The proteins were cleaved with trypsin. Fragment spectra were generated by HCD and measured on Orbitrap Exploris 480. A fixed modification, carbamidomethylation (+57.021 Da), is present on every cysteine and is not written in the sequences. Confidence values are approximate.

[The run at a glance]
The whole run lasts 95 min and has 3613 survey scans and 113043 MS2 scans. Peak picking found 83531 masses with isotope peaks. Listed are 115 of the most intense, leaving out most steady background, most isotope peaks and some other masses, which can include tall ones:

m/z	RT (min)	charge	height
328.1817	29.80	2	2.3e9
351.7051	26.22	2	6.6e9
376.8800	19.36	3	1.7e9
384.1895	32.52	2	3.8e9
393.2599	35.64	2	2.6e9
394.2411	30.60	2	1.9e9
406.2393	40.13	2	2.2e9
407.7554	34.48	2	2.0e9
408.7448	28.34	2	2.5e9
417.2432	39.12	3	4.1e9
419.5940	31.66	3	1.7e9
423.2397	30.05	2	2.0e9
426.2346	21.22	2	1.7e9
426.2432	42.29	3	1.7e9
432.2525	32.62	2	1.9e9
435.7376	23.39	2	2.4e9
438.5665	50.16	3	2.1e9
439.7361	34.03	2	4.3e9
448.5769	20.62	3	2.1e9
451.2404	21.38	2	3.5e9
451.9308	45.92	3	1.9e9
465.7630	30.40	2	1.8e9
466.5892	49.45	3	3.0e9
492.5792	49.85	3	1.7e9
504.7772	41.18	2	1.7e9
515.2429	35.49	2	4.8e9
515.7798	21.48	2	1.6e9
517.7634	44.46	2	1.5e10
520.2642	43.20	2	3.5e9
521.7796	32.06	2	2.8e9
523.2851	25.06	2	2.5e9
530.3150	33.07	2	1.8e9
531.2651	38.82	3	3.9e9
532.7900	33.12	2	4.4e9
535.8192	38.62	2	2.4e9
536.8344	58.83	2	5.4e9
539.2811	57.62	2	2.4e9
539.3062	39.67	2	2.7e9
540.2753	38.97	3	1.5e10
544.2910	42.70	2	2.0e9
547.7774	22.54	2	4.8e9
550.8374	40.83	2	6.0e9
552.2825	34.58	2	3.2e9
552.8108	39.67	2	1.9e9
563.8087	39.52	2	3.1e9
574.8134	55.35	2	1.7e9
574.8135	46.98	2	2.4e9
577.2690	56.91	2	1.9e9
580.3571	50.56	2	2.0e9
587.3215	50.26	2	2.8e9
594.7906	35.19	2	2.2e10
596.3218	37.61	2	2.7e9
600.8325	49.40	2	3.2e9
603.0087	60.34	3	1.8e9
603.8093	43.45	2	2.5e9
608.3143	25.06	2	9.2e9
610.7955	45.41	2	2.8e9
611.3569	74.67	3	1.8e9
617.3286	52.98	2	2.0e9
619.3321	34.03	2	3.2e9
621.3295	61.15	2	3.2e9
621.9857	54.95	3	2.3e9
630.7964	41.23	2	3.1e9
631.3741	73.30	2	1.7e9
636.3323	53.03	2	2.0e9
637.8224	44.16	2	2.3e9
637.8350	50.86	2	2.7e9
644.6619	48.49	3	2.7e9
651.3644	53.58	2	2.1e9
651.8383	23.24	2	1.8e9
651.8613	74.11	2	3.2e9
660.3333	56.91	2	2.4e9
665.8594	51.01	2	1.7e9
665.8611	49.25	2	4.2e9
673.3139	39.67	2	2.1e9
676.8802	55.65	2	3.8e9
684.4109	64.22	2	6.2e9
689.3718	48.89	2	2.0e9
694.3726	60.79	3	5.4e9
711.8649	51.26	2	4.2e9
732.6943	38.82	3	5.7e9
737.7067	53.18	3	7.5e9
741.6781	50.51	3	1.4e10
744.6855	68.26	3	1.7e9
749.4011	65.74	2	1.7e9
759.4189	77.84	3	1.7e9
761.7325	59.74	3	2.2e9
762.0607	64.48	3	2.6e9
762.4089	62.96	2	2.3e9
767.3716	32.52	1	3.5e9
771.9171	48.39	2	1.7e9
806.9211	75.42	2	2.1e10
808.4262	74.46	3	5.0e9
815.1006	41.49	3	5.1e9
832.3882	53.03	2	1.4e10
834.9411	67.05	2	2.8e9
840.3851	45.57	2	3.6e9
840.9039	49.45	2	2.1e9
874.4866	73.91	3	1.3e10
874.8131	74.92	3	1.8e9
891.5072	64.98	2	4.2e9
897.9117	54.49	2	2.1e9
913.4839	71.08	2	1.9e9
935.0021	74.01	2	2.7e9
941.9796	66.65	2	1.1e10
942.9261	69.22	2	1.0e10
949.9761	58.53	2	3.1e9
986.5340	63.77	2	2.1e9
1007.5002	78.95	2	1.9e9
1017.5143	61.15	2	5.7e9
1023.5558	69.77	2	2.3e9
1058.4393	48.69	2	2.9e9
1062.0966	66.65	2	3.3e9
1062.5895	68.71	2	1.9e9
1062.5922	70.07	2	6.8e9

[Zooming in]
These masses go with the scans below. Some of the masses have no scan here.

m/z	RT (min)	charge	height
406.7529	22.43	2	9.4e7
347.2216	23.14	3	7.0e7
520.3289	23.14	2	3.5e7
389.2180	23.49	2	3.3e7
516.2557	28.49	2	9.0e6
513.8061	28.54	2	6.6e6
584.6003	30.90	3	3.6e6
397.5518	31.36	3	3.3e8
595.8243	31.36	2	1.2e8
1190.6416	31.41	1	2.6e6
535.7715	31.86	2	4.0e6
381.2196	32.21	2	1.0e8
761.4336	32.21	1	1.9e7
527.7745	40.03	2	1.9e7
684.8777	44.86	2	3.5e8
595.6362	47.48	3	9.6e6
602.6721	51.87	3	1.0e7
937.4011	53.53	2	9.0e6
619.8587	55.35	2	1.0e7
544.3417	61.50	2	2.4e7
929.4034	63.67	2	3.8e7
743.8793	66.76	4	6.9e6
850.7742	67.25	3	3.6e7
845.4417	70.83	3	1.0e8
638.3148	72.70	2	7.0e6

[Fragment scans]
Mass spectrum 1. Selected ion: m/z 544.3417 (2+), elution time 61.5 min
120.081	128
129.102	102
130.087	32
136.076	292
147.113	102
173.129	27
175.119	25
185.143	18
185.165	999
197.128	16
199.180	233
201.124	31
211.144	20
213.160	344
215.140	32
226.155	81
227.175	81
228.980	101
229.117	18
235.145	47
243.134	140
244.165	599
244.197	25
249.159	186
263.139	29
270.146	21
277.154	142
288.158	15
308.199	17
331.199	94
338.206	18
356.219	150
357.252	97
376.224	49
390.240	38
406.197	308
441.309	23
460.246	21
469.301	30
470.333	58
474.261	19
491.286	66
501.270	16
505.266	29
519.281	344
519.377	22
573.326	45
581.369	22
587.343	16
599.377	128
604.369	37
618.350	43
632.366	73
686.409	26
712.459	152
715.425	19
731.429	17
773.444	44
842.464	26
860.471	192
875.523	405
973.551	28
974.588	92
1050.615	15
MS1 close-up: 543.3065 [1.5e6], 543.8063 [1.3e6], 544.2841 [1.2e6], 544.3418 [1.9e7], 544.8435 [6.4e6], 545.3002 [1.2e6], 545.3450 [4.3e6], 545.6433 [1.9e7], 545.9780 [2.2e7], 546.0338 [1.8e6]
Peak labels: 147.11 (y1 +K), 244.17 (y2 +P), 357.25 (y3 +L), 470.33 (y4 +L), 599.38 (y5 +E), 712.46 (y6 +I), 875.52 (y7 +Y), 974.59 (y8 +V), 213.16 (b2 +IV), 376.22 (b3 +Y), 618.35 (b5 +IE), 731.43 (b6 +L), 129.10 (y1-H2O), 130.09 (y1-NH3), 226.16 (y2-H2O), 581.37 (y5-H2O), 185.17 (a2), 199.18 (internal LL-CO), 211.14 (internal LP), 215.14 (internal IE-CO), 227.18 (internal LL), 235.15 (internal VY-CO), 243.13 (internal IE), 249.16 (internal YI-CO), 263.14 (internal VY), 277.15 (internal YI), 338.21 (internal IEL-H2O), 356.22 (internal IEL), 406.20 (internal YIE), 469.30 (internal IELL), 505.27 (internal VYIE), 519.28 (internal YIEL), 136.08 (Y immonium)
First choice: IVYIELLPK
Match probability: 0.99

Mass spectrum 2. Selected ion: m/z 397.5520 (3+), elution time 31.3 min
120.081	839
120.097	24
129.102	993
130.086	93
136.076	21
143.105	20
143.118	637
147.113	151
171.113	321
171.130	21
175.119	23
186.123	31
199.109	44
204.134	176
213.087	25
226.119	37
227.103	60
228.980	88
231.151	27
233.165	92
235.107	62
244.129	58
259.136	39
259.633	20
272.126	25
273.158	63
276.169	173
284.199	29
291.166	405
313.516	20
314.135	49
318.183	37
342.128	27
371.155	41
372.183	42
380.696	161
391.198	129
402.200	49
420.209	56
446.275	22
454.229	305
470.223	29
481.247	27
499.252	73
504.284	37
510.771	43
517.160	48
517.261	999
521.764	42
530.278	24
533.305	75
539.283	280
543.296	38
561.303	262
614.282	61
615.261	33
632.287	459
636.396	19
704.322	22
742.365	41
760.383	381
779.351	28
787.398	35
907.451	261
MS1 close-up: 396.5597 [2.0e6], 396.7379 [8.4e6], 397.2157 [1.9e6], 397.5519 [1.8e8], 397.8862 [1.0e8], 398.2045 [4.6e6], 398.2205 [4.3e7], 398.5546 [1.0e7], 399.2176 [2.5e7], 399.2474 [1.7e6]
Peak labels: 147.11 (y1 +K), 204.13 (y2 +G), 291.17 (y3 +S), 420.21 (y4 +E), 517.26 (y5 +P), 259.14 (y5++), 632.29 (y6 +D), 760.38 (y7 +K), 380.70 (y7++), 907.45 (y8 +F), 454.23 (y8++), 510.77 (y9++ +L), 539.28 (y10++ +G), 171.11 (b2 +IG), 284.20 (b3 +L), 129.10 (y1-H2O), 130.09 (y1-NH3), 186.12 (y2-H2O), 273.16 (y3-H2O), 402.20 (y4-H2O), 499.25 (y5-H2O), 614.28 (y6-H2O), 615.26 (y6-NH3), 372.18 (y7-NH3++), 530.28 (y10-H2O++), 143.12 (a2), 199.11 (internal PE-CO), 213.09 (internal DP), 227.10 (internal PE), 244.13 (internal KD), 276.17 (internal FK), 314.14 (internal PES), 318.18 (internal GLF), 342.13 (internal DPE), 371.16 (internal PESG), 391.20 (internal FKD), 446.28 (internal GLFK), 470.22 (internal KDPE), 504.28 (internal LFKD), 120.08 (F immonium)
First choice: IGLFKDPESGK
Match probability: 0.99

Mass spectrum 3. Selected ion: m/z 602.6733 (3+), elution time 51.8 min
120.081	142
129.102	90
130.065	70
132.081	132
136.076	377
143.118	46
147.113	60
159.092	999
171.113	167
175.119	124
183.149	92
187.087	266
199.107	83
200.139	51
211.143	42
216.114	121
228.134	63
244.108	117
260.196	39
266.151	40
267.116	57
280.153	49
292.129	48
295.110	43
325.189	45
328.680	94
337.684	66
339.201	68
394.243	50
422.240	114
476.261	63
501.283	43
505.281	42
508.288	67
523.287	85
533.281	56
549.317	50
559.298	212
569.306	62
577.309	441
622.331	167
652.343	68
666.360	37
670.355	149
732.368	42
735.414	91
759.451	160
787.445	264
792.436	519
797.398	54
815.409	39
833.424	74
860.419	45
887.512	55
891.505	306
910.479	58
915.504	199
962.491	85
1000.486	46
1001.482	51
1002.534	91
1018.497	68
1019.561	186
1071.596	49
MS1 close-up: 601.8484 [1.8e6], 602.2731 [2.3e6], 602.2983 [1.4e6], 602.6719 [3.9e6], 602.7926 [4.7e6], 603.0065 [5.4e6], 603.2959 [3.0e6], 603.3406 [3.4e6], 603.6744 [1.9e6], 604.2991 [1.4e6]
Peak labels: 175.12 (y1 +R), 508.29 (y4 +YVA), 622.33 (y5 +N), 735.41 (y6 +L), 792.44 (y7 +G), 891.51 (y8 +V), 1019.56 (y9 +Q), 476.26 (b4), 577.31 (b5 +T), 337.68 (b6++ +P), 787.45 (b7 +I), 915.50 (b8 +Q), 1071.60 (b10 +VG), 1002.53 (y9-NH3), 559.30 (b5-H2O), 280.15 (b5-H2O++), 328.68 (b6-H2O++), 549.32 (a5), 759.45 (a7), 887.51 (a8), 143.12 (internal GL-CO), 171.11 (internal GL), 183.15 (internal PI-CO), 199.11 (internal TP), 200.14 (internal QV-CO), 211.14 (internal PI), 228.13 (internal QV), 339.20 (internal PIQ), 136.08 (Y immonium)
First choice: RYGVTPIQVGLNYVAR
Match probability: 0.99

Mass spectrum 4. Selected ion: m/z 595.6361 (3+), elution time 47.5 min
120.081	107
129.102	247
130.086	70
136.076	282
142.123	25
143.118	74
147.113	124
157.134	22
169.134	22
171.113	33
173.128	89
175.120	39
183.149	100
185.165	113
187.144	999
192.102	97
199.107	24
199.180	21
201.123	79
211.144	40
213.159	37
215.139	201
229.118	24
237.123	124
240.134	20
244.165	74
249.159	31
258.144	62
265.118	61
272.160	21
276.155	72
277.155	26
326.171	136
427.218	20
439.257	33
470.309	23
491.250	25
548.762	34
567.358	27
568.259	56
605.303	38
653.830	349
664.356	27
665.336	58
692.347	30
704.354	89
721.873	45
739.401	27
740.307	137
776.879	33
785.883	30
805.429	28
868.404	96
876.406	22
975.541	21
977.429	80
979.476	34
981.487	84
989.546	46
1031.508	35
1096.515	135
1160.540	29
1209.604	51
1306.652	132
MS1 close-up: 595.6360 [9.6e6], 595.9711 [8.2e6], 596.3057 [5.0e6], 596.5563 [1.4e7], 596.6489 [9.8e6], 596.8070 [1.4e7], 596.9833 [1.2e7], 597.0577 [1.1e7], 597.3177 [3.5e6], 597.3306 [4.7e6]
Peak labels: 147.11 (y1 +K), 276.16 (y2 +E), 568.26 (y4 +YE), 740.31 (y6 +GD), 868.40 (y7 +K), 981.49 (y8 +L), 491.25 (y8++), 1096.52 (y9 +D), 548.76 (y9++), 1209.60 (y10 +L), 605.30 (y10++), 1306.65 (y11 +P), 653.83 (y11++), 704.35 (y12++ +T), 785.88 (y13++ +Y), 215.14 (b2 +TL), 129.10 (y1-H2O), 130.09 (y1-NH3), 258.14 (y2-H2O), 776.88 (y13-H2O++), 187.14 (a2), 171.11 (internal TP-CO), 183.15 (internal PL-CO), 199.11 (internal TP), 201.12 (internal LD-CO), 211.14 (internal PL), 229.12 (internal LD), 237.12 (internal YT-CO), 249.16 (internal LY-CO), 265.12 (internal YT), 277.16 (internal LY), 326.17 (internal PLD), 427.22 (internal TPLD), 439.26 (internal PLDL), 136.08 (Y immonium)
First choice: TLYTPLDLKGDYEEK
Match probability: 0.99

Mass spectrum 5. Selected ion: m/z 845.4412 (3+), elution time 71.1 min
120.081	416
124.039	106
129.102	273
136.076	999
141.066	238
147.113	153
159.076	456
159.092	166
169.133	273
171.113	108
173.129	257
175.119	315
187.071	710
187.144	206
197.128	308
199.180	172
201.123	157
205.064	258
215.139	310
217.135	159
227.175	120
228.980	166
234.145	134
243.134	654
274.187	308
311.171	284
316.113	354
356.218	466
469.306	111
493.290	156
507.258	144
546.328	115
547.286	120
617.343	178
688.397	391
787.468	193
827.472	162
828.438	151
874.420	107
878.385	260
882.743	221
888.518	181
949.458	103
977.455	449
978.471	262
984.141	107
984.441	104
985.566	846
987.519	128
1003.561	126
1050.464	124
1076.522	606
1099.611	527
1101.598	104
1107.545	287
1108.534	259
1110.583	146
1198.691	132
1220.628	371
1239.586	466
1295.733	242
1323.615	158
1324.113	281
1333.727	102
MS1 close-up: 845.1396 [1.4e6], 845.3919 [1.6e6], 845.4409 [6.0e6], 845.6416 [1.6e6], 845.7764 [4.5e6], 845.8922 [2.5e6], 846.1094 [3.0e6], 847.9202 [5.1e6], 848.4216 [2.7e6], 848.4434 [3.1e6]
Peak labels: 175.12 (y1 +R), 688.40 (y6), 787.47 (y7 +V), 888.52 (y8 +T), 985.57 (y9 +P), 493.29 (y9++), 1099.61 (y10 +N), 1295.73 (y12 +PV), 878.39 (b7), 977.46 (b8 +V), 1076.52 (b9 +V), 1239.59 (b10 +Y), 949.46 (a8), 311.17 (internal PVN), 356.22 (internal EIL), 120.08 (F immonium), 136.08 (Y immonium)
First choice: FLMEHGYVVYPVNPTVTEILGR
Match probability: 0.99

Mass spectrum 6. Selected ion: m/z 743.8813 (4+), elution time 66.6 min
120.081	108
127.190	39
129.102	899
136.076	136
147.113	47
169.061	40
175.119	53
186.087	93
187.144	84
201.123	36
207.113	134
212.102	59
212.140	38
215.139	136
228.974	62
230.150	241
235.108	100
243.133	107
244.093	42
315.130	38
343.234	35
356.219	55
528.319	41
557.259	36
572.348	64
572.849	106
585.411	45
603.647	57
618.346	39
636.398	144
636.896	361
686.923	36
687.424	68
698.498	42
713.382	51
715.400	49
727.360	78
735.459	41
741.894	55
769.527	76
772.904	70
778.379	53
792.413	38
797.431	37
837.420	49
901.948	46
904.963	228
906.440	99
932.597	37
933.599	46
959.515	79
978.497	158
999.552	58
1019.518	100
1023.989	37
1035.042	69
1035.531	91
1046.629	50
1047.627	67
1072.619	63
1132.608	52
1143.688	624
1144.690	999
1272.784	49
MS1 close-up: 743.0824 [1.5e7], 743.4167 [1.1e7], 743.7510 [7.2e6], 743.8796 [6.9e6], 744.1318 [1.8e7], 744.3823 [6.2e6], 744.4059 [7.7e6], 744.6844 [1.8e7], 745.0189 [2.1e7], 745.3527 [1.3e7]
Peak labels: no ion series assigned
First choice: unidentified

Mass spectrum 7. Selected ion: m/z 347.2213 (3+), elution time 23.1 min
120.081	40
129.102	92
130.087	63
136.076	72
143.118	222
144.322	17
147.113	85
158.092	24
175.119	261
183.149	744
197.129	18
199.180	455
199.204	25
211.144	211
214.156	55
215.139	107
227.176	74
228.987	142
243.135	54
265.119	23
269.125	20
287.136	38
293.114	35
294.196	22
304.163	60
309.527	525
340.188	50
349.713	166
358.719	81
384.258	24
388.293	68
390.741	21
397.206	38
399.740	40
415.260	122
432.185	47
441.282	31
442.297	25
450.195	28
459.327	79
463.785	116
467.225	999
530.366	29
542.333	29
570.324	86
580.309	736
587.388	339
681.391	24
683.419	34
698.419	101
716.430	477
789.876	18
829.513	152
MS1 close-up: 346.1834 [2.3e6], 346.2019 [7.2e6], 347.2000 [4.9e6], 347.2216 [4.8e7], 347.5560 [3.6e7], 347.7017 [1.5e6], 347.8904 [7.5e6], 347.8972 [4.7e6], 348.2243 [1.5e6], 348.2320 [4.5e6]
Peak labels: 147.11 (y1 +K), 388.29 (y3 +K[Methyl]V), 459.33 (y4 +A), 530.37 (y5 +A), 587.39 (y6 +G), 294.20 (y6++), 716.43 (y7 +E), 358.72 (y7++), 829.51 (y8 +I), 415.26 (y8++), 463.79 (y9++ +P), 309.53 (y9+++), 211.14 (b2 +IP), 129.10 (y1-H2O), 130.09 (y1-NH3), 698.42 (y7-H2O), 349.71 (y7-H2O++), 183.15 (a2), 340.19 (internal PIE), 384.26 (internal AAK[Methyl]V), 397.21 (internal PIEG)
First choice: IPIEGAAK[Methyl]VK
Match probability: 0.85
Alternative assignments: other (0.15)

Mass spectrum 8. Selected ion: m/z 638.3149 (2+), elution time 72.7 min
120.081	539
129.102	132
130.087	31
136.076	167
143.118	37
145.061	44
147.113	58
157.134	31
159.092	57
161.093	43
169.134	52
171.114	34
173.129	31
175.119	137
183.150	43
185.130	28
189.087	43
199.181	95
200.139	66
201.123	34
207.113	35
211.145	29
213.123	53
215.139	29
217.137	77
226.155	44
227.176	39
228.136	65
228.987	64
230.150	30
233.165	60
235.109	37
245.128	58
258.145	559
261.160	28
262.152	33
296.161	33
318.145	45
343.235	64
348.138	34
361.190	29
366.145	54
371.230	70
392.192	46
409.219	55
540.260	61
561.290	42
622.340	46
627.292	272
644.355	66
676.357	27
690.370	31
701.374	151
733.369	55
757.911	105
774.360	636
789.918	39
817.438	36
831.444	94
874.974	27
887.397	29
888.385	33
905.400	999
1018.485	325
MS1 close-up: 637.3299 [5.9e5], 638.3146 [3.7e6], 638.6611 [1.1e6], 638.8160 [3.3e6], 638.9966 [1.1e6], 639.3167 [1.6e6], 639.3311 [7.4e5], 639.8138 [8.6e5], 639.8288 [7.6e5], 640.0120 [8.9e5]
Peak labels: 175.12 (y1 +R), 262.15 (y2 +S), 409.22 (y3 +F), 540.26 (y4 +M), 627.29 (y5 +S), 774.36 (y6 +F), 905.40 (y7 +M), 1018.49 (y8 +I), 145.06 (b2 +SG), 258.15 (b3 +L), 371.23 (b4 +I), 245.13 (y2-NH3), 392.19 (y3-NH3), 887.40 (y7-H2O), 230.15 (a3), 343.24 (a4), 143.12 (internal GL-CO), 171.11 (internal GL), 199.18 (internal LI-CO), 207.11 (internal FS-CO), 227.18 (internal LI), 235.11 (internal FS), 120.08 (F immonium)
First choice: SGLIMFSMFSR
Match probability: 0.99

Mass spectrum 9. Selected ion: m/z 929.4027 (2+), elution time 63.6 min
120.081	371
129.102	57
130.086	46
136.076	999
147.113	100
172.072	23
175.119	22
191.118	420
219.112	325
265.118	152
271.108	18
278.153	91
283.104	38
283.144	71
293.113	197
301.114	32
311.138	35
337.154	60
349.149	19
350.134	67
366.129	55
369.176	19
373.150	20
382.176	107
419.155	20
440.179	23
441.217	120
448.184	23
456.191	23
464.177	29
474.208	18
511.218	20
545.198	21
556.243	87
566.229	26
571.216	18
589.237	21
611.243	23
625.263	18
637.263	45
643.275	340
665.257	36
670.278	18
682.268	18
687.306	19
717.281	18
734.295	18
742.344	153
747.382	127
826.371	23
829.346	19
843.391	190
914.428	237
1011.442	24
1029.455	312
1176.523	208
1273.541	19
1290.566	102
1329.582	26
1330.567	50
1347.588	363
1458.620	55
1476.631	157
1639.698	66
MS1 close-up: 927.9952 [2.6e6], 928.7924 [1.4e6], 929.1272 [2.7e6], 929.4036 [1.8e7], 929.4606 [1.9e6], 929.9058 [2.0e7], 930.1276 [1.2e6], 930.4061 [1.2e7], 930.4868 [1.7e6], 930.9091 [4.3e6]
Peak labels: 147.11 (y1 +K), 278.15 (y2 +M), 441.22 (y3 +Y), 556.24 (y4 +D), 643.28 (y5 +S), 742.34 (y6 +V), 843.39 (y7 +T), 914.43 (y8 +A), 1029.46 (y9 +D), 1176.52 (y10 +F), 1290.57 (y11 +N), 1347.59 (y12 +G), 1476.63 (y13 +E), 1639.70 (y14 +Y), 219.11 (b2 +AF), 382.18 (b3 +Y), 511.22 (b4 +E), 829.35 (b7 +GNF), 129.10 (y1-H2O), 130.09 (y1-NH3), 625.26 (y5-H2O), 826.37 (y7-NH3), 1011.44 (y9-H2O), 1273.54 (y11-NH3), 1329.58 (y12-H2O), 1330.57 (y12-NH3), 1458.62 (y13-H2O), 665.26 (b6-NH3), 191.12 (a2), 172.07 (internal GN), 265.12 (internal YE-CO), 283.10 (internal EGN-H2O), 283.14 (internal FY-CO), 293.11 (internal YE), 301.11 (internal EGN), 311.14 (internal FY), 350.13 (internal YEG), 366.13 (internal SDY), 440.18 (internal FYE), 448.18 (internal EGNF), 464.18 (internal YEGN), 120.08 (F immonium), 136.08 (Y immonium)
First choice: AFYEGNFDATVSDYMK
Match probability: 0.99

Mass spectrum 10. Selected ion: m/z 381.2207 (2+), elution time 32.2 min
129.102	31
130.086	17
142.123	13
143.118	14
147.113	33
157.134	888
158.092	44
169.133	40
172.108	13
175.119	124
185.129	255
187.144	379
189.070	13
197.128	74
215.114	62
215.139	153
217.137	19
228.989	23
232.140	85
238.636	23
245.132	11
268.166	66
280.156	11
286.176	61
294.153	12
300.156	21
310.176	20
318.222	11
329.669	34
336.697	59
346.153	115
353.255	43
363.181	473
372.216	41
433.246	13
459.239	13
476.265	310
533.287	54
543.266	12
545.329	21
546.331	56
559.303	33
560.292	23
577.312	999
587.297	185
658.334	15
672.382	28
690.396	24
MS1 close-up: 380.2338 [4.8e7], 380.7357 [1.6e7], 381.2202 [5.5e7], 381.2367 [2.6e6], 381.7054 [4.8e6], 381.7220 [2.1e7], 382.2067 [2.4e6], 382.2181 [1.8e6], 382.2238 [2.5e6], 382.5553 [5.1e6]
Peak labels: 175.12 (y1 +R), 232.14 (y2 +G), 363.18 (y3 +M), 476.27 (y4 +I), 238.64 (y4++), 577.31 (y5 +T), 690.40 (y6 +L), 185.13 (b2 +AL), 286.18 (b3 +T), 158.09 (y1-NH3), 215.11 (y2-NH3), 346.15 (y3-NH3), 459.24 (y4-NH3), 559.30 (y5-H2O), 280.16 (y5-H2O++), 672.38 (y6-H2O), 336.70 (y6-H2O++), 268.17 (b3-H2O), 157.13 (a2), 372.22 (precursor-H2O++), 187.14 (internal LT-CO), 189.07 (internal MG), 197.13 (internal LT-H2O), 215.14 (internal LT), 217.14 (internal IM-CO), 245.13 (internal IM)
First choice: ALTIMGR
Match probability: 0.98

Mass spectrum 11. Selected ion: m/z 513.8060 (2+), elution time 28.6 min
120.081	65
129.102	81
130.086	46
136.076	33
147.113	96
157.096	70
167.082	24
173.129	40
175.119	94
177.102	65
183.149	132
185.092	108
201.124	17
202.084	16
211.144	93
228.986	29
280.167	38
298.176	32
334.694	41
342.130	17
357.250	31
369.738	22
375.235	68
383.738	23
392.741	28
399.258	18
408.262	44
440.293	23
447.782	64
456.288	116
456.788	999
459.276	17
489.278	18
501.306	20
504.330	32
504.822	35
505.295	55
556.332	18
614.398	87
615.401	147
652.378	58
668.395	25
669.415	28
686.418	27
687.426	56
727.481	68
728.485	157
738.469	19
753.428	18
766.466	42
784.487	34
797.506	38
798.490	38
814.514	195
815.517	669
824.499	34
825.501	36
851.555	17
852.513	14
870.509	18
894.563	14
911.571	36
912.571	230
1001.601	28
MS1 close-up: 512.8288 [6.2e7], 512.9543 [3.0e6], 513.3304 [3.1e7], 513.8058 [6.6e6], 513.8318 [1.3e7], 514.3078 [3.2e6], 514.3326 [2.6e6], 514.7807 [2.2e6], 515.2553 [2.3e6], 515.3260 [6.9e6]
Peak labels: 175.12 (y1 +R), 375.24 (y3 +TV), 870.51 (y8), 440.29 (b4), 652.38 (b6 +PD), 753.43 (b7 +T), 505.30 (precursor-NH3++)
First choice: RGIIPDTVR
Match probability: 0.90

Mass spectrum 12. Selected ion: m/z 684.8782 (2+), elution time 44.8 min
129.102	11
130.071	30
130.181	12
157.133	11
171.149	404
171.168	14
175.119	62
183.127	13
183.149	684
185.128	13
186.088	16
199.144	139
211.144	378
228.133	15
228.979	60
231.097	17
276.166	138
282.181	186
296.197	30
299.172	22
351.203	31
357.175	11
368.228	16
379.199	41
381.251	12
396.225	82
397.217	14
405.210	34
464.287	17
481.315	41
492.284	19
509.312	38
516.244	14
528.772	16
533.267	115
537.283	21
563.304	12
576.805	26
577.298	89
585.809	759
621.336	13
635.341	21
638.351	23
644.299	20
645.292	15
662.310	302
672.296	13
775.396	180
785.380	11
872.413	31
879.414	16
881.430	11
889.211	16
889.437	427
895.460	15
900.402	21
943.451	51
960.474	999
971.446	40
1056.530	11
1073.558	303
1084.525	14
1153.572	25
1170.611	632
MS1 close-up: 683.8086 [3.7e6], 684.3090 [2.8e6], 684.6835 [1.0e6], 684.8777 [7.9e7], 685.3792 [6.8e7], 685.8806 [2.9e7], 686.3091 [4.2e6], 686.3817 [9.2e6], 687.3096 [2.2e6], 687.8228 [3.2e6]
Peak labels: 175.12 (y1 +R), 276.17 (y2 +T), 405.21 (y3 +E), 533.27 (y4 +Q), 662.31 (y5 +E), 775.40 (y6 +L), 889.44 (y7 +N), 960.47 (y8 +A), 1073.56 (y9 +L), 537.28 (y9++), 1170.61 (y10 +P), 585.81 (y10++), 635.34 (y11++ +V), 199.14 (b2 +VV), 296.20 (b3 +P), 516.24 (y4-NH3), 644.30 (y5-H2O), 379.20 (y6-H2O++), 872.41 (y7-NH3), 943.45 (y8-NH3), 1056.53 (y9-NH3), 528.77 (y9-NH3++), 576.81 (y10-H2O++), 577.30 (y10-NH3++), 171.15 (a2), 157.13 (internal LA-CO), 183.15 (internal PL-CO), 185.13 (internal LA), 186.09 (internal AN), 211.14 (internal PL), 228.13 (internal NL), 231.10 (internal ET), 282.18 (internal PLA), 299.17 (internal LAN), 357.18 (internal NLE), 381.25 (internal VPLA), 396.23 (internal PLAN), 638.35 (internal PLANLE)
First choice: VVPLANLEQETR
Match probability: 0.99

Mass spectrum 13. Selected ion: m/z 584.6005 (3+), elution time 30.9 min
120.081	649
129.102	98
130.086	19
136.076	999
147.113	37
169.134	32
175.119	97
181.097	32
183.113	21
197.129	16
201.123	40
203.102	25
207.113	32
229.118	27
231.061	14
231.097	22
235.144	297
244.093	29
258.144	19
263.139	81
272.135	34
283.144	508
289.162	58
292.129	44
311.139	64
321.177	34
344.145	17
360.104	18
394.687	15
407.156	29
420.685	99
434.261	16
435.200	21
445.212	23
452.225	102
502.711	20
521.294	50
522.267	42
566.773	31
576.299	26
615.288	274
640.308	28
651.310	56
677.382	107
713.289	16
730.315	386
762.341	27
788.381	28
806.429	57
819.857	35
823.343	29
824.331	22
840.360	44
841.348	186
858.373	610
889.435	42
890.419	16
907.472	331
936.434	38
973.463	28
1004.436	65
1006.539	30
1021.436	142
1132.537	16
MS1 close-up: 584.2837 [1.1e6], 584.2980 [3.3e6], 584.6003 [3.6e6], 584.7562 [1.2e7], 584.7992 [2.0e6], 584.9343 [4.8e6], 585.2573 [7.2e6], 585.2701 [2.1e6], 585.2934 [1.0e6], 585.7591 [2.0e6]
Peak labels: 175.12 (y1 +R), 522.27 (y4 +AFE), 651.31 (y5 +E), 394.69 (y6++ +H), 445.21 (y7++ +T), 1004.44 (y8 +D), 1132.54 (y9 +K), 566.77 (y9++), 640.31 (y10++ +F), 762.34 (y12++ +DE), 819.86 (y13++ +D), 229.12 (b2 +LD), 344.15 (b3 +D), 201.12 (a2), 120.08 (F immonium)
First choice: LDDEFKDTHEAFER
Match probability: 0.99

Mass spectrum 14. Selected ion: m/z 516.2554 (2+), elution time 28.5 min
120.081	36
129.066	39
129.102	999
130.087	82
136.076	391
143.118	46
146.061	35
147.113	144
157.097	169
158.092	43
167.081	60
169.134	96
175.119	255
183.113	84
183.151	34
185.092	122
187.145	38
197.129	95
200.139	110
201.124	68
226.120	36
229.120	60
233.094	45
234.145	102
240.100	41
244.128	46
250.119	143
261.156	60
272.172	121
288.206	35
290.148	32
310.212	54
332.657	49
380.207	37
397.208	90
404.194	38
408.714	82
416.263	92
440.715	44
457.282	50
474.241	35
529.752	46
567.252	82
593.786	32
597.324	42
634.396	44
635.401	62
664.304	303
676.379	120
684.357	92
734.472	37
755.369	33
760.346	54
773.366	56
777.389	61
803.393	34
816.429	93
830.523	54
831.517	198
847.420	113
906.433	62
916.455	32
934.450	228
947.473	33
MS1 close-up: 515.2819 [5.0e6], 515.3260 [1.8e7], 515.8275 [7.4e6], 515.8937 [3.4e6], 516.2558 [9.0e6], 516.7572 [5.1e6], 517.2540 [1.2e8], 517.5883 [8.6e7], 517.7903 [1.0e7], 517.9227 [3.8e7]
Peak labels: 147.11 (y1 +K), 234.15 (y2 +S), 397.21 (y3 +Y), 597.32 (y5 +SL), 684.36 (y6 +S), 847.42 (y7 +Y), 934.45 (y8 +S), 185.09 (b2 +PS), 129.10 (y1-H2O), 130.09 (y1-NH3), 167.08 (b2-H2O), 157.10 (a2), 136.08 (Y immonium)
First choice: PSYSSLYSK
Match probability: 0.99

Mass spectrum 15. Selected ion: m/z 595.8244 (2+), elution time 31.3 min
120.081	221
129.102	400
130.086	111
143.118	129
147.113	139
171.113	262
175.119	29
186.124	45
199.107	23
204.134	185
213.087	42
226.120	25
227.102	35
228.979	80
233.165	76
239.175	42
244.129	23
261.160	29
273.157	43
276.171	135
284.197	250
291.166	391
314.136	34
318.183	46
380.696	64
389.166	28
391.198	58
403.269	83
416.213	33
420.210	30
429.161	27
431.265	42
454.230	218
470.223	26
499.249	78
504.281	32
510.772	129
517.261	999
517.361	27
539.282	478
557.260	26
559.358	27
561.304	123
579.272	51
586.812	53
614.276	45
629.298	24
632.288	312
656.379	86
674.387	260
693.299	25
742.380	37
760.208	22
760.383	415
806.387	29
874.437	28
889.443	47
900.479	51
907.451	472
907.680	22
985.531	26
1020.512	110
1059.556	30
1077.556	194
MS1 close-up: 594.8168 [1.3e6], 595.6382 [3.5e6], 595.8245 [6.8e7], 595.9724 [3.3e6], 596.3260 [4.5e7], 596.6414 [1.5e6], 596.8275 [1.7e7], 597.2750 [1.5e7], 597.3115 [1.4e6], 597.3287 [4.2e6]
Same neutral mass as scan 2, in a different charge state and at about the same time. The peaks in common include that scan's y5, y6, y7, y7++, y8, y8++, y9++ and y10++.
Peak labels: 147.11 (y1 +K), 204.13 (y2 +G), 291.17 (y3 +S), 420.21 (y4 +E), 517.26 (y5 +P), 632.29 (y6 +D), 760.38 (y7 +K), 380.70 (y7++), 907.45 (y8 +F), 454.23 (y8++), 510.77 (y9++ +L), 1077.56 (y10 +G), 539.28 (y10++), 171.11 (b2 +IG), 284.20 (b3 +L), 431.27 (b4 +F), 559.36 (b5 +K), 674.39 (b6 +D), 900.48 (b8 +PE), 129.10 (y1-H2O), 130.09 (y1-NH3), 186.12 (y2-H2O), 273.16 (y3-H2O), 499.25 (y5-H2O), 614.28 (y6-H2O), 889.44 (y8-H2O), 1059.56 (y10-H2O), 656.38 (b6-H2O), 143.12 (a2), 403.27 (a4), 199.11 (internal PE-CO), 213.09 (internal DP), 227.10 (internal PE), 233.17 (internal LF-CO), 244.13 (internal KD), 261.16 (internal LF), 276.17 (internal FK), 314.14 (internal PES), 318.18 (internal GLF), 391.20 (internal FKD), 429.16 (internal DPES), 470.22 (internal KDPE), 504.28 (internal LFKD), 120.08 (F immonium)
First choice: IGLFKDPESGK
Match probability: 0.99

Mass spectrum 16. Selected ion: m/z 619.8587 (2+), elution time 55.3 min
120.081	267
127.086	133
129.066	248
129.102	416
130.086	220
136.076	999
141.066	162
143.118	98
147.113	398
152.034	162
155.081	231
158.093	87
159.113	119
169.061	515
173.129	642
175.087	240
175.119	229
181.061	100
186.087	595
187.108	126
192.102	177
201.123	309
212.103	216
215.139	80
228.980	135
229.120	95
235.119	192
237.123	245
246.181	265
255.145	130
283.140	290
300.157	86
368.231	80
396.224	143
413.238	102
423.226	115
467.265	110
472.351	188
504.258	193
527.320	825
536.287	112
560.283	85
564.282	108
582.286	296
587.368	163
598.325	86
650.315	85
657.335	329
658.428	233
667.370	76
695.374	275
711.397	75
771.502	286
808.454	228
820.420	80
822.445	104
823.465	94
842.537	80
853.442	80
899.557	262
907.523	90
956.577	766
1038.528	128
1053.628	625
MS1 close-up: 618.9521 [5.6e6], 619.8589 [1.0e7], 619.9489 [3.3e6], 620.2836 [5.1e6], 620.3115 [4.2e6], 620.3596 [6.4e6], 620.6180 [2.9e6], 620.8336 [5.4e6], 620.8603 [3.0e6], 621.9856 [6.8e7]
Peak labels: 147.11 (y1 +K), 246.18 (y2 +V), 472.35 (y4 +LI), 771.50 (y7 +LAD), 842.54 (y8 +A), 899.56 (y9 +G), 956.58 (y10 +G), 1053.63 (y11 +P), 527.32 (y11++), 186.09 (b2 +GQ), 283.14 (b3 +P), 129.10 (y1-H2O), 130.09 (y1-NH3), 169.06 (b2-NH3), 564.28 (b7-NH3), 158.09 (a2), 255.15 (a3), 212.10 (internal PGG), 300.16 (internal LAD), 396.22 (internal PGGAL), 413.24 (internal LADL), 467.27 (internal PGGALA)
First choice: GQPGGALADLIVK
Match probability: 0.99

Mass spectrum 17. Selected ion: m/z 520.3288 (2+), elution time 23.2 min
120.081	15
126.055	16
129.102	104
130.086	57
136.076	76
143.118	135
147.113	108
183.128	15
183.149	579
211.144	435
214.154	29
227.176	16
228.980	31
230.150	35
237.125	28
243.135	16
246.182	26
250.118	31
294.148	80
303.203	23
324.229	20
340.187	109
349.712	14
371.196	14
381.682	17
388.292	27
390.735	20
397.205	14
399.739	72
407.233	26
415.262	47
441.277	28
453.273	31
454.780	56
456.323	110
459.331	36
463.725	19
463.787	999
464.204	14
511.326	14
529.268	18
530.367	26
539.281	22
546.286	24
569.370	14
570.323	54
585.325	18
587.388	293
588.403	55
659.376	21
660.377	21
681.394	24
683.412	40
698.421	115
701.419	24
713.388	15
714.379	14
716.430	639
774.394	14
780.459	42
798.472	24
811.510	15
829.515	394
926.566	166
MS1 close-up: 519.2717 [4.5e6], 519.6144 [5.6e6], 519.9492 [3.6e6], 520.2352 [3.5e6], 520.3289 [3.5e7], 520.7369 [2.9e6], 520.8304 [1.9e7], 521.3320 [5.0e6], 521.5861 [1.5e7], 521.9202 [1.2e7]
The same neutral mass as scan 7, at another charge and at about the same time. Shared peaks include scan 7's y3, y4, y5, y6, y7, y8, y8++ and y9++.
Peak labels: 147.11 (y1 +K), 246.18 (y2 +V), 388.29 (y3 +K[Methyl]), 459.33 (y4 +A), 530.37 (y5 +A), 587.39 (y6 +G), 716.43 (y7 +E), 829.52 (y8 +I), 415.26 (y8++), 926.57 (y9 +P), 463.79 (y9++), 211.14 (b2 +IP), 324.23 (b3 +I), 453.27 (b4 +E), 129.10 (y1-H2O), 130.09 (y1-NH3), 698.42 (y7-H2O), 349.71 (y7-H2O++), 811.51 (y8-H2O), 454.78 (y9-H2O++), 183.15 (a2), 511.33 (precursor-H2O++), 214.15 (internal AK[Methyl]), 243.14 (internal IE), 340.19 (internal PIE), 539.28 (internal PIEGAA)
First choice: IPIEGAAK[Methyl]VK
Match probability: 0.90

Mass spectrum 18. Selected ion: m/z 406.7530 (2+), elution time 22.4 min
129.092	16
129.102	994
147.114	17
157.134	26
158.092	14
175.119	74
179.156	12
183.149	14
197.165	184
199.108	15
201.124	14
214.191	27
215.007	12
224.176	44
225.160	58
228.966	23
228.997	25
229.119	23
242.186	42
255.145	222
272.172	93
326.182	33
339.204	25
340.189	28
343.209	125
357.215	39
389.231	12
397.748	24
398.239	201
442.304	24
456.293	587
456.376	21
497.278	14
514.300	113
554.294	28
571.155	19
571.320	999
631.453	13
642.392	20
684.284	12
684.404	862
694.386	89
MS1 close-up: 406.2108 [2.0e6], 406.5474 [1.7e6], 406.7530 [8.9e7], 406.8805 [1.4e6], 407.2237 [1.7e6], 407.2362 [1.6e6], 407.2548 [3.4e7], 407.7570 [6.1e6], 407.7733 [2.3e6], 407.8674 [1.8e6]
Peak labels: 175.12 (y1 +R), 272.17 (y2 +P), 343.21 (y3 +A), 456.29 (y4 +L), 571.32 (y5 +D), 684.40 (y6 +L), 242.19 (b2 +KL), 357.22 (b3 +D), 158.09 (y1-NH3), 255.15 (y2-NH3), 326.18 (y3-NH3), 554.29 (y5-NH3), 224.18 (b2-H2O), 225.16 (b2-NH3), 339.20 (b3-H2O), 340.19 (b3-NH3), 214.19 (a2), 397.75 (precursor-H2O++), 398.24 (precursor-NH3++), 201.12 (internal LD-CO), 229.12 (internal LD)
First choice: KLDLAPR
Match probability: 0.95

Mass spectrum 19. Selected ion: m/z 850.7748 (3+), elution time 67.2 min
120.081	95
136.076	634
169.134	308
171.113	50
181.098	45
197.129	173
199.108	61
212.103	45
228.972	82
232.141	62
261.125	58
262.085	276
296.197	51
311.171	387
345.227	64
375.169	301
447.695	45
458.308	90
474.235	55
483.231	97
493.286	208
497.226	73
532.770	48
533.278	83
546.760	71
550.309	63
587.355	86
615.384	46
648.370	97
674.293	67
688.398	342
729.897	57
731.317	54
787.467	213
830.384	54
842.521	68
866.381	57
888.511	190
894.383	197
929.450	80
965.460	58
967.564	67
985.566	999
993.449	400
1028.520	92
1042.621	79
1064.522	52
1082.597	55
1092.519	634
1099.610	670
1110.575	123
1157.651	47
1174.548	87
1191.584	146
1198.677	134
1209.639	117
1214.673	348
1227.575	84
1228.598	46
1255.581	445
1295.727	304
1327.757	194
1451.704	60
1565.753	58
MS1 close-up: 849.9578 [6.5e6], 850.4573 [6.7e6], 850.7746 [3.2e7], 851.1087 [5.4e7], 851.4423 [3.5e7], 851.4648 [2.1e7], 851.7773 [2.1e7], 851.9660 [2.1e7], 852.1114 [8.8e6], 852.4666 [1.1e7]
Compared with scan 5, this peptide measures about 16.00 Da heavier. The peaks in common include that scan's y6, y7, y8, y9, y9++, y10 and y12. Shifted by that mass: that scan's b7 to 894.38, b8 to 993.45, b9 to 1092.52, b10 to 1255.58.
Peak labels: 232.14 (y2 +GR), 345.23 (y3 +L), 458.31 (y4 +I), 587.36 (y5 +E), 688.40 (y6 +T), 787.47 (y7 +V), 888.51 (y8 +T), 985.57 (y9 +P), 493.29 (y9++), 1099.61 (y10 +N), 550.31 (y10++), 1198.68 (y11 +V), 1295.73 (y12 +P), 648.37 (y12++), 729.90 (y13++ +Y), 674.29 (b5), 731.32 (b6 +G), 894.38 (b7 +Y), 447.70 (b7++), 993.45 (b8 +V), 497.23 (b8++), 1092.52 (b9 +V), 546.76 (b9++), 1255.58 (b10 +Y), 1451.70 (b12 +PV), 1565.75 (b13 +N), 967.56 (y9-H2O), 830.38 (b7-CH4SO), 929.45 (b8-CH4SO), 1028.52 (b9-CH4SO), 1191.58 (b10-CH4SO), 866.38 (a7), 965.46 (a8), 1064.52 (a9), 169.13 (internal PV-CO), 171.11 (internal LG), 181.10 (internal PT-H2O), 197.13 (internal PV), 199.11 (internal PT), 212.10 (internal NP), 261.13 (internal LM[Oxidation]), 311.17 (internal PVN), 474.24 (internal YPVN), 120.08 (F immonium), 136.08 (Y immonium)
First choice: FLM[Oxidation]EHGYVVYPVNPTVTEILGR
Match probability: 0.99

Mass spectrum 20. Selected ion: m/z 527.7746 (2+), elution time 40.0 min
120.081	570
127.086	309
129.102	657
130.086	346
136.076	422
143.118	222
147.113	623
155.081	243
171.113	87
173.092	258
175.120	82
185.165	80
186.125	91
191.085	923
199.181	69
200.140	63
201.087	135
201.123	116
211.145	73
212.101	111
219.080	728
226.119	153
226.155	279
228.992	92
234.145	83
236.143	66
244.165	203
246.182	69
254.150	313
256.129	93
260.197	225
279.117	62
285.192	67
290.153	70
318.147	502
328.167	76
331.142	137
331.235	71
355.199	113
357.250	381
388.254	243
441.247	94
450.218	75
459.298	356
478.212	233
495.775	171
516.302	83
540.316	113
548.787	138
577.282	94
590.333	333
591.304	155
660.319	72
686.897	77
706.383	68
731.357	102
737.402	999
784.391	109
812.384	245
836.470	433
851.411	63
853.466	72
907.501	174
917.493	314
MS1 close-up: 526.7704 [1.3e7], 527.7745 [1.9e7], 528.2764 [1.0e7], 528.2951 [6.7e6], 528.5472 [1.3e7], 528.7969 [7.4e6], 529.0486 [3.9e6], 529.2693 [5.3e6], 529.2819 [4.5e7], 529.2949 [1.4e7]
Peak labels: 147.11 (y1 +K), 260.20 (y2 +I), 331.24 (y3 +A), 388.25 (y4 +G), 590.33 (y6 +MA), 737.40 (y7 +F), 836.47 (y8 +V), 907.50 (y9 +A), 219.08 (b2 +M[Oxidation]A), 318.15 (b3 +V), 129.10 (y1-H2O), 130.09 (y1-NH3), 155.08 (b2-CH4SO), 254.15 (b3-CH4SO), 660.32 (b7-CH4SO), 731.36 (b8-CH4SO), 191.09 (a2), 290.15 (a3), 495.78 (precursor-CH4SO++), 143.12 (internal AV-CO), 171.11 (internal AV), 279.12 (internal FM), 331.14 (internal MAGA), 120.08 (F immonium)
First choice: M[Oxidation]AVFMAGAIK
Match probability: 0.99

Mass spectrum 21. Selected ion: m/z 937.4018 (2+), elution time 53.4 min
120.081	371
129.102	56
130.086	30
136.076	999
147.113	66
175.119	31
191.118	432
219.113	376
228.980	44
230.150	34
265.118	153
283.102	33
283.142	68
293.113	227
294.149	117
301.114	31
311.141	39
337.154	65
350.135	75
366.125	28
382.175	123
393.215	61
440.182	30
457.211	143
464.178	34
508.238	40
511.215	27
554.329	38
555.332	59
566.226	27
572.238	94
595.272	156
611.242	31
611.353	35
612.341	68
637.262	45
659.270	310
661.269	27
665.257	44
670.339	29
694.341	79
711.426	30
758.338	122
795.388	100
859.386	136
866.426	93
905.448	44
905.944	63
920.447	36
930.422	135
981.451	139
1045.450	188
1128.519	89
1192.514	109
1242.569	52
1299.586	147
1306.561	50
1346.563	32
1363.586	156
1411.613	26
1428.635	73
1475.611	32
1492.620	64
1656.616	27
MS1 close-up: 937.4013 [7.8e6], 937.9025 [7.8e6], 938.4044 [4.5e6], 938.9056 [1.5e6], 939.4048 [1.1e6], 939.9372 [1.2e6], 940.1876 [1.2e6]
Against scan 9, this peptide measures about 16.00 Da heavier. Recurring here: scan 9's b2, b3, b4 and y1. Shifted by that mass: that scan's y2 to 294.15, y3 to 457.21, y4 to 572.24, y5 to 659.27, y6 to 758.34.
Peak labels: 147.11 (y1 +K), 294.15 (y2 +M[Oxidation]), 457.21 (y3 +Y), 572.24 (y4 +D), 659.27 (y5 +S), 758.34 (y6 +V), 859.39 (y7 +T), 930.42 (y8 +A), 1045.45 (y9 +D), 1192.51 (y10 +F), 1306.56 (y11 +N), 1363.59 (y12 +G), 1492.62 (y13 +E), 219.11 (b2 +AF), 382.18 (b3 +Y), 511.22 (b4 +E), 129.10 (y1-H2O), 130.09 (y1-NH3), 230.15 (y2-CH4SO), 393.22 (y3-CH4SO), 440.18 (y3-NH3), 508.24 (y4-CH4SO), 595.27 (y5-CH4SO), 694.34 (y6-CH4SO), 795.39 (y7-CH4SO), 866.43 (y8-CH4SO), 981.45 (y9-CH4SO), 1128.52 (y10-CH4SO), 1242.57 (y11-CH4SO), 1299.59 (y12-CH4SO), 1346.56 (y12-NH3), 1428.64 (y13-CH4SO), 1475.61 (y13-NH3), 665.26 (b6-NH3), 191.12 (a2), 265.12 (internal YE-CO), 283.10 (internal EGN-H2O), 283.14 (internal FY-CO), 293.11 (internal YE), 301.11 (internal EGN), 311.14 (internal FY), 350.14 (internal YEG), 464.18 (internal YEGN), 120.08 (F immonium), 136.08 (Y immonium)
First choice: AFYEGNFDATVSDYM[Oxidation]K
Match probability: 0.99

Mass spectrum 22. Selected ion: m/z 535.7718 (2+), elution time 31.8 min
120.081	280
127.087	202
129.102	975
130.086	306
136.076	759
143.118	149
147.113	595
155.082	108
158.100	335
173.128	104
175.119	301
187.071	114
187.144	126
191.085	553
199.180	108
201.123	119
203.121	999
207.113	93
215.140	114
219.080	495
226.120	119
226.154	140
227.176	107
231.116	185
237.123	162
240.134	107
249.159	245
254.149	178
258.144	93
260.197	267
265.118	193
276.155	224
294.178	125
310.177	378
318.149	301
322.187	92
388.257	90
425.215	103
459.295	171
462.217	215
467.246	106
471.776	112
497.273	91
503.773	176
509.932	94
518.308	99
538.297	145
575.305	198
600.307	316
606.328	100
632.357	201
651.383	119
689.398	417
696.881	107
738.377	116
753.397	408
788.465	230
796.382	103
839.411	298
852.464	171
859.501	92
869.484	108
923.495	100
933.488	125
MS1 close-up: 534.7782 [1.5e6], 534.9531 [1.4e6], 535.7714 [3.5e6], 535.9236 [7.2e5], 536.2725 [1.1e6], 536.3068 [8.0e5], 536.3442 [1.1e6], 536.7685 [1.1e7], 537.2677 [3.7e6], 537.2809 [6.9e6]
Against scan 20, the neutral mass is about 15.99 Da heavier. The peaks in common include scan 20's b2, b3, y1, y2 and y4. Shifted by that mass: scan 20's y6 to 606.33, y7 to 753.40, y8 to 852.46, y9 to 923.50.
Peak labels: 147.11 (y1 +K), 260.20 (y2 +I), 388.26 (y4 +GA), 459.30 (y5 +A), 606.33 (y6 +M[Oxidation]), 753.40 (y7 +F), 852.46 (y8 +V), 923.50 (y9 +A), 219.08 (b2 +M[Oxidation]A), 318.15 (b3 +V), 129.10 (y1-H2O), 130.09 (y1-NH3), 689.40 (y7-CH4SO), 788.47 (y8-CH4SO), 859.50 (y9-CH4SO), 155.08 (b2-CH4SO), 254.15 (b3-CH4SO), 191.09 (a2), 503.77 (precursor-CH4SO++), 120.08 (F immonium)
First choice: M[Oxidation]AVFM[Oxidation]AGAIK
Match probability: 0.99

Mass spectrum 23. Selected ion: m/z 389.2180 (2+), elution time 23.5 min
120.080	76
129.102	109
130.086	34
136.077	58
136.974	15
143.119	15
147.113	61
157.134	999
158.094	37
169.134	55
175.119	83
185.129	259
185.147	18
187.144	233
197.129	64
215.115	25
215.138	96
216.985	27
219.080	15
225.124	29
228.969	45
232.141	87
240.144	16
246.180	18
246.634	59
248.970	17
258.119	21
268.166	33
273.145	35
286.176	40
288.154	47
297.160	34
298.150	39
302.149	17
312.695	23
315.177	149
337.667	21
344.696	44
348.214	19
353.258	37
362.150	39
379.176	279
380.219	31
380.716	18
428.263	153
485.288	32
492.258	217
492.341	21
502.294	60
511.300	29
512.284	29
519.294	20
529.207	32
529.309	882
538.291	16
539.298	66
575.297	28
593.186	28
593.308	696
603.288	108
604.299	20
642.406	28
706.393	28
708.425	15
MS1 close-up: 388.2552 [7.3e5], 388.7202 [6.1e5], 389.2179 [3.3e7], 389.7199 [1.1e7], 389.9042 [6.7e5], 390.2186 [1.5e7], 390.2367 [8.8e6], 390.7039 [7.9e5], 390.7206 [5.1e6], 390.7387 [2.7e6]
Relative to scan 10, the neutral mass is about 15.99 Da heavier. The peaks in common include scan 10's b2, b3, y1 and y2. Moved by the same mass, divided by the ion's charge: scan 10's y3 to 379.18, y4 to 492.26, y4++ to 246.63, y5 to 593.31, y6 to 706.39.
Peak labels: 175.12 (y1 +R), 232.14 (y2 +G), 379.18 (y3 +M[Oxidation]), 492.26 (y4 +I), 246.63 (y4++), 593.31 (y5 +T), 297.16 (y5++), 706.39 (y6 +L), 185.13 (b2 +AL), 286.18 (b3 +T), 158.09 (y1-NH3), 215.12 (y2-NH3), 315.18 (y3-CH4SO), 362.15 (y3-NH3), 428.26 (y4-CH4SO), 529.31 (y5-CH4SO), 575.30 (y5-H2O), 288.15 (y5-H2O++), 344.70 (y6-H2O++), 268.17 (b3-H2O), 157.13 (a2), 187.14 (internal LT-CO), 197.13 (internal LT-H2O), 215.14 (internal LT)
First choice: ALTIM[Oxidation]GR
Match probability: 0.99

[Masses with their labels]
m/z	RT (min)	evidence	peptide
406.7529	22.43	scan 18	KLDLAPR
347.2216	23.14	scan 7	IPIEGAAK[Methyl]VK
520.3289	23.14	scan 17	IPIEGAAK[Methyl]VK
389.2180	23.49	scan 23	ALTIM[Oxidation]GR
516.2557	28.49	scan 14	PSYSSLYSK
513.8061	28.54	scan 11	RGIIPDTVR
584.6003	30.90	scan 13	LDDEFKDTHEAFER
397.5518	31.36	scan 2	IGLFKDPESGK
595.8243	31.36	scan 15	IGLFKDPESGK
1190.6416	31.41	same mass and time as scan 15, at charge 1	IGLFKDPESGK
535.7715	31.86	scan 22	M[Oxidation]AVFM[Oxidation]AGAIK
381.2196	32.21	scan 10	ALTIMGR
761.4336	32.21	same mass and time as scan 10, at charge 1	ALTIMGR
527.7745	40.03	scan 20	M[Oxidation]AVFMAGAIK
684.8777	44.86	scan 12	VVPLANLEQETR
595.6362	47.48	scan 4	TLYTPLDLKGDYEEK
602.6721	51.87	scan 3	RYGVTPIQVGLNYVAR
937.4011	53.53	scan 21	AFYEGNFDATVSDYM[Oxidation]K
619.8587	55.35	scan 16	GQPGGALADLIVK
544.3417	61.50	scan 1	IVYIELLPK
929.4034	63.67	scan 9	AFYEGNFDATVSDYMK
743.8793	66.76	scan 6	unknown
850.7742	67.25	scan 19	FLM[Oxidation]EHGYVVYPVNPTVTEILGR
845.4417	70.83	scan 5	FLMEHGYVVYPVNPTVTEILGR
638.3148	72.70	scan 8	SGLIMFSMFSR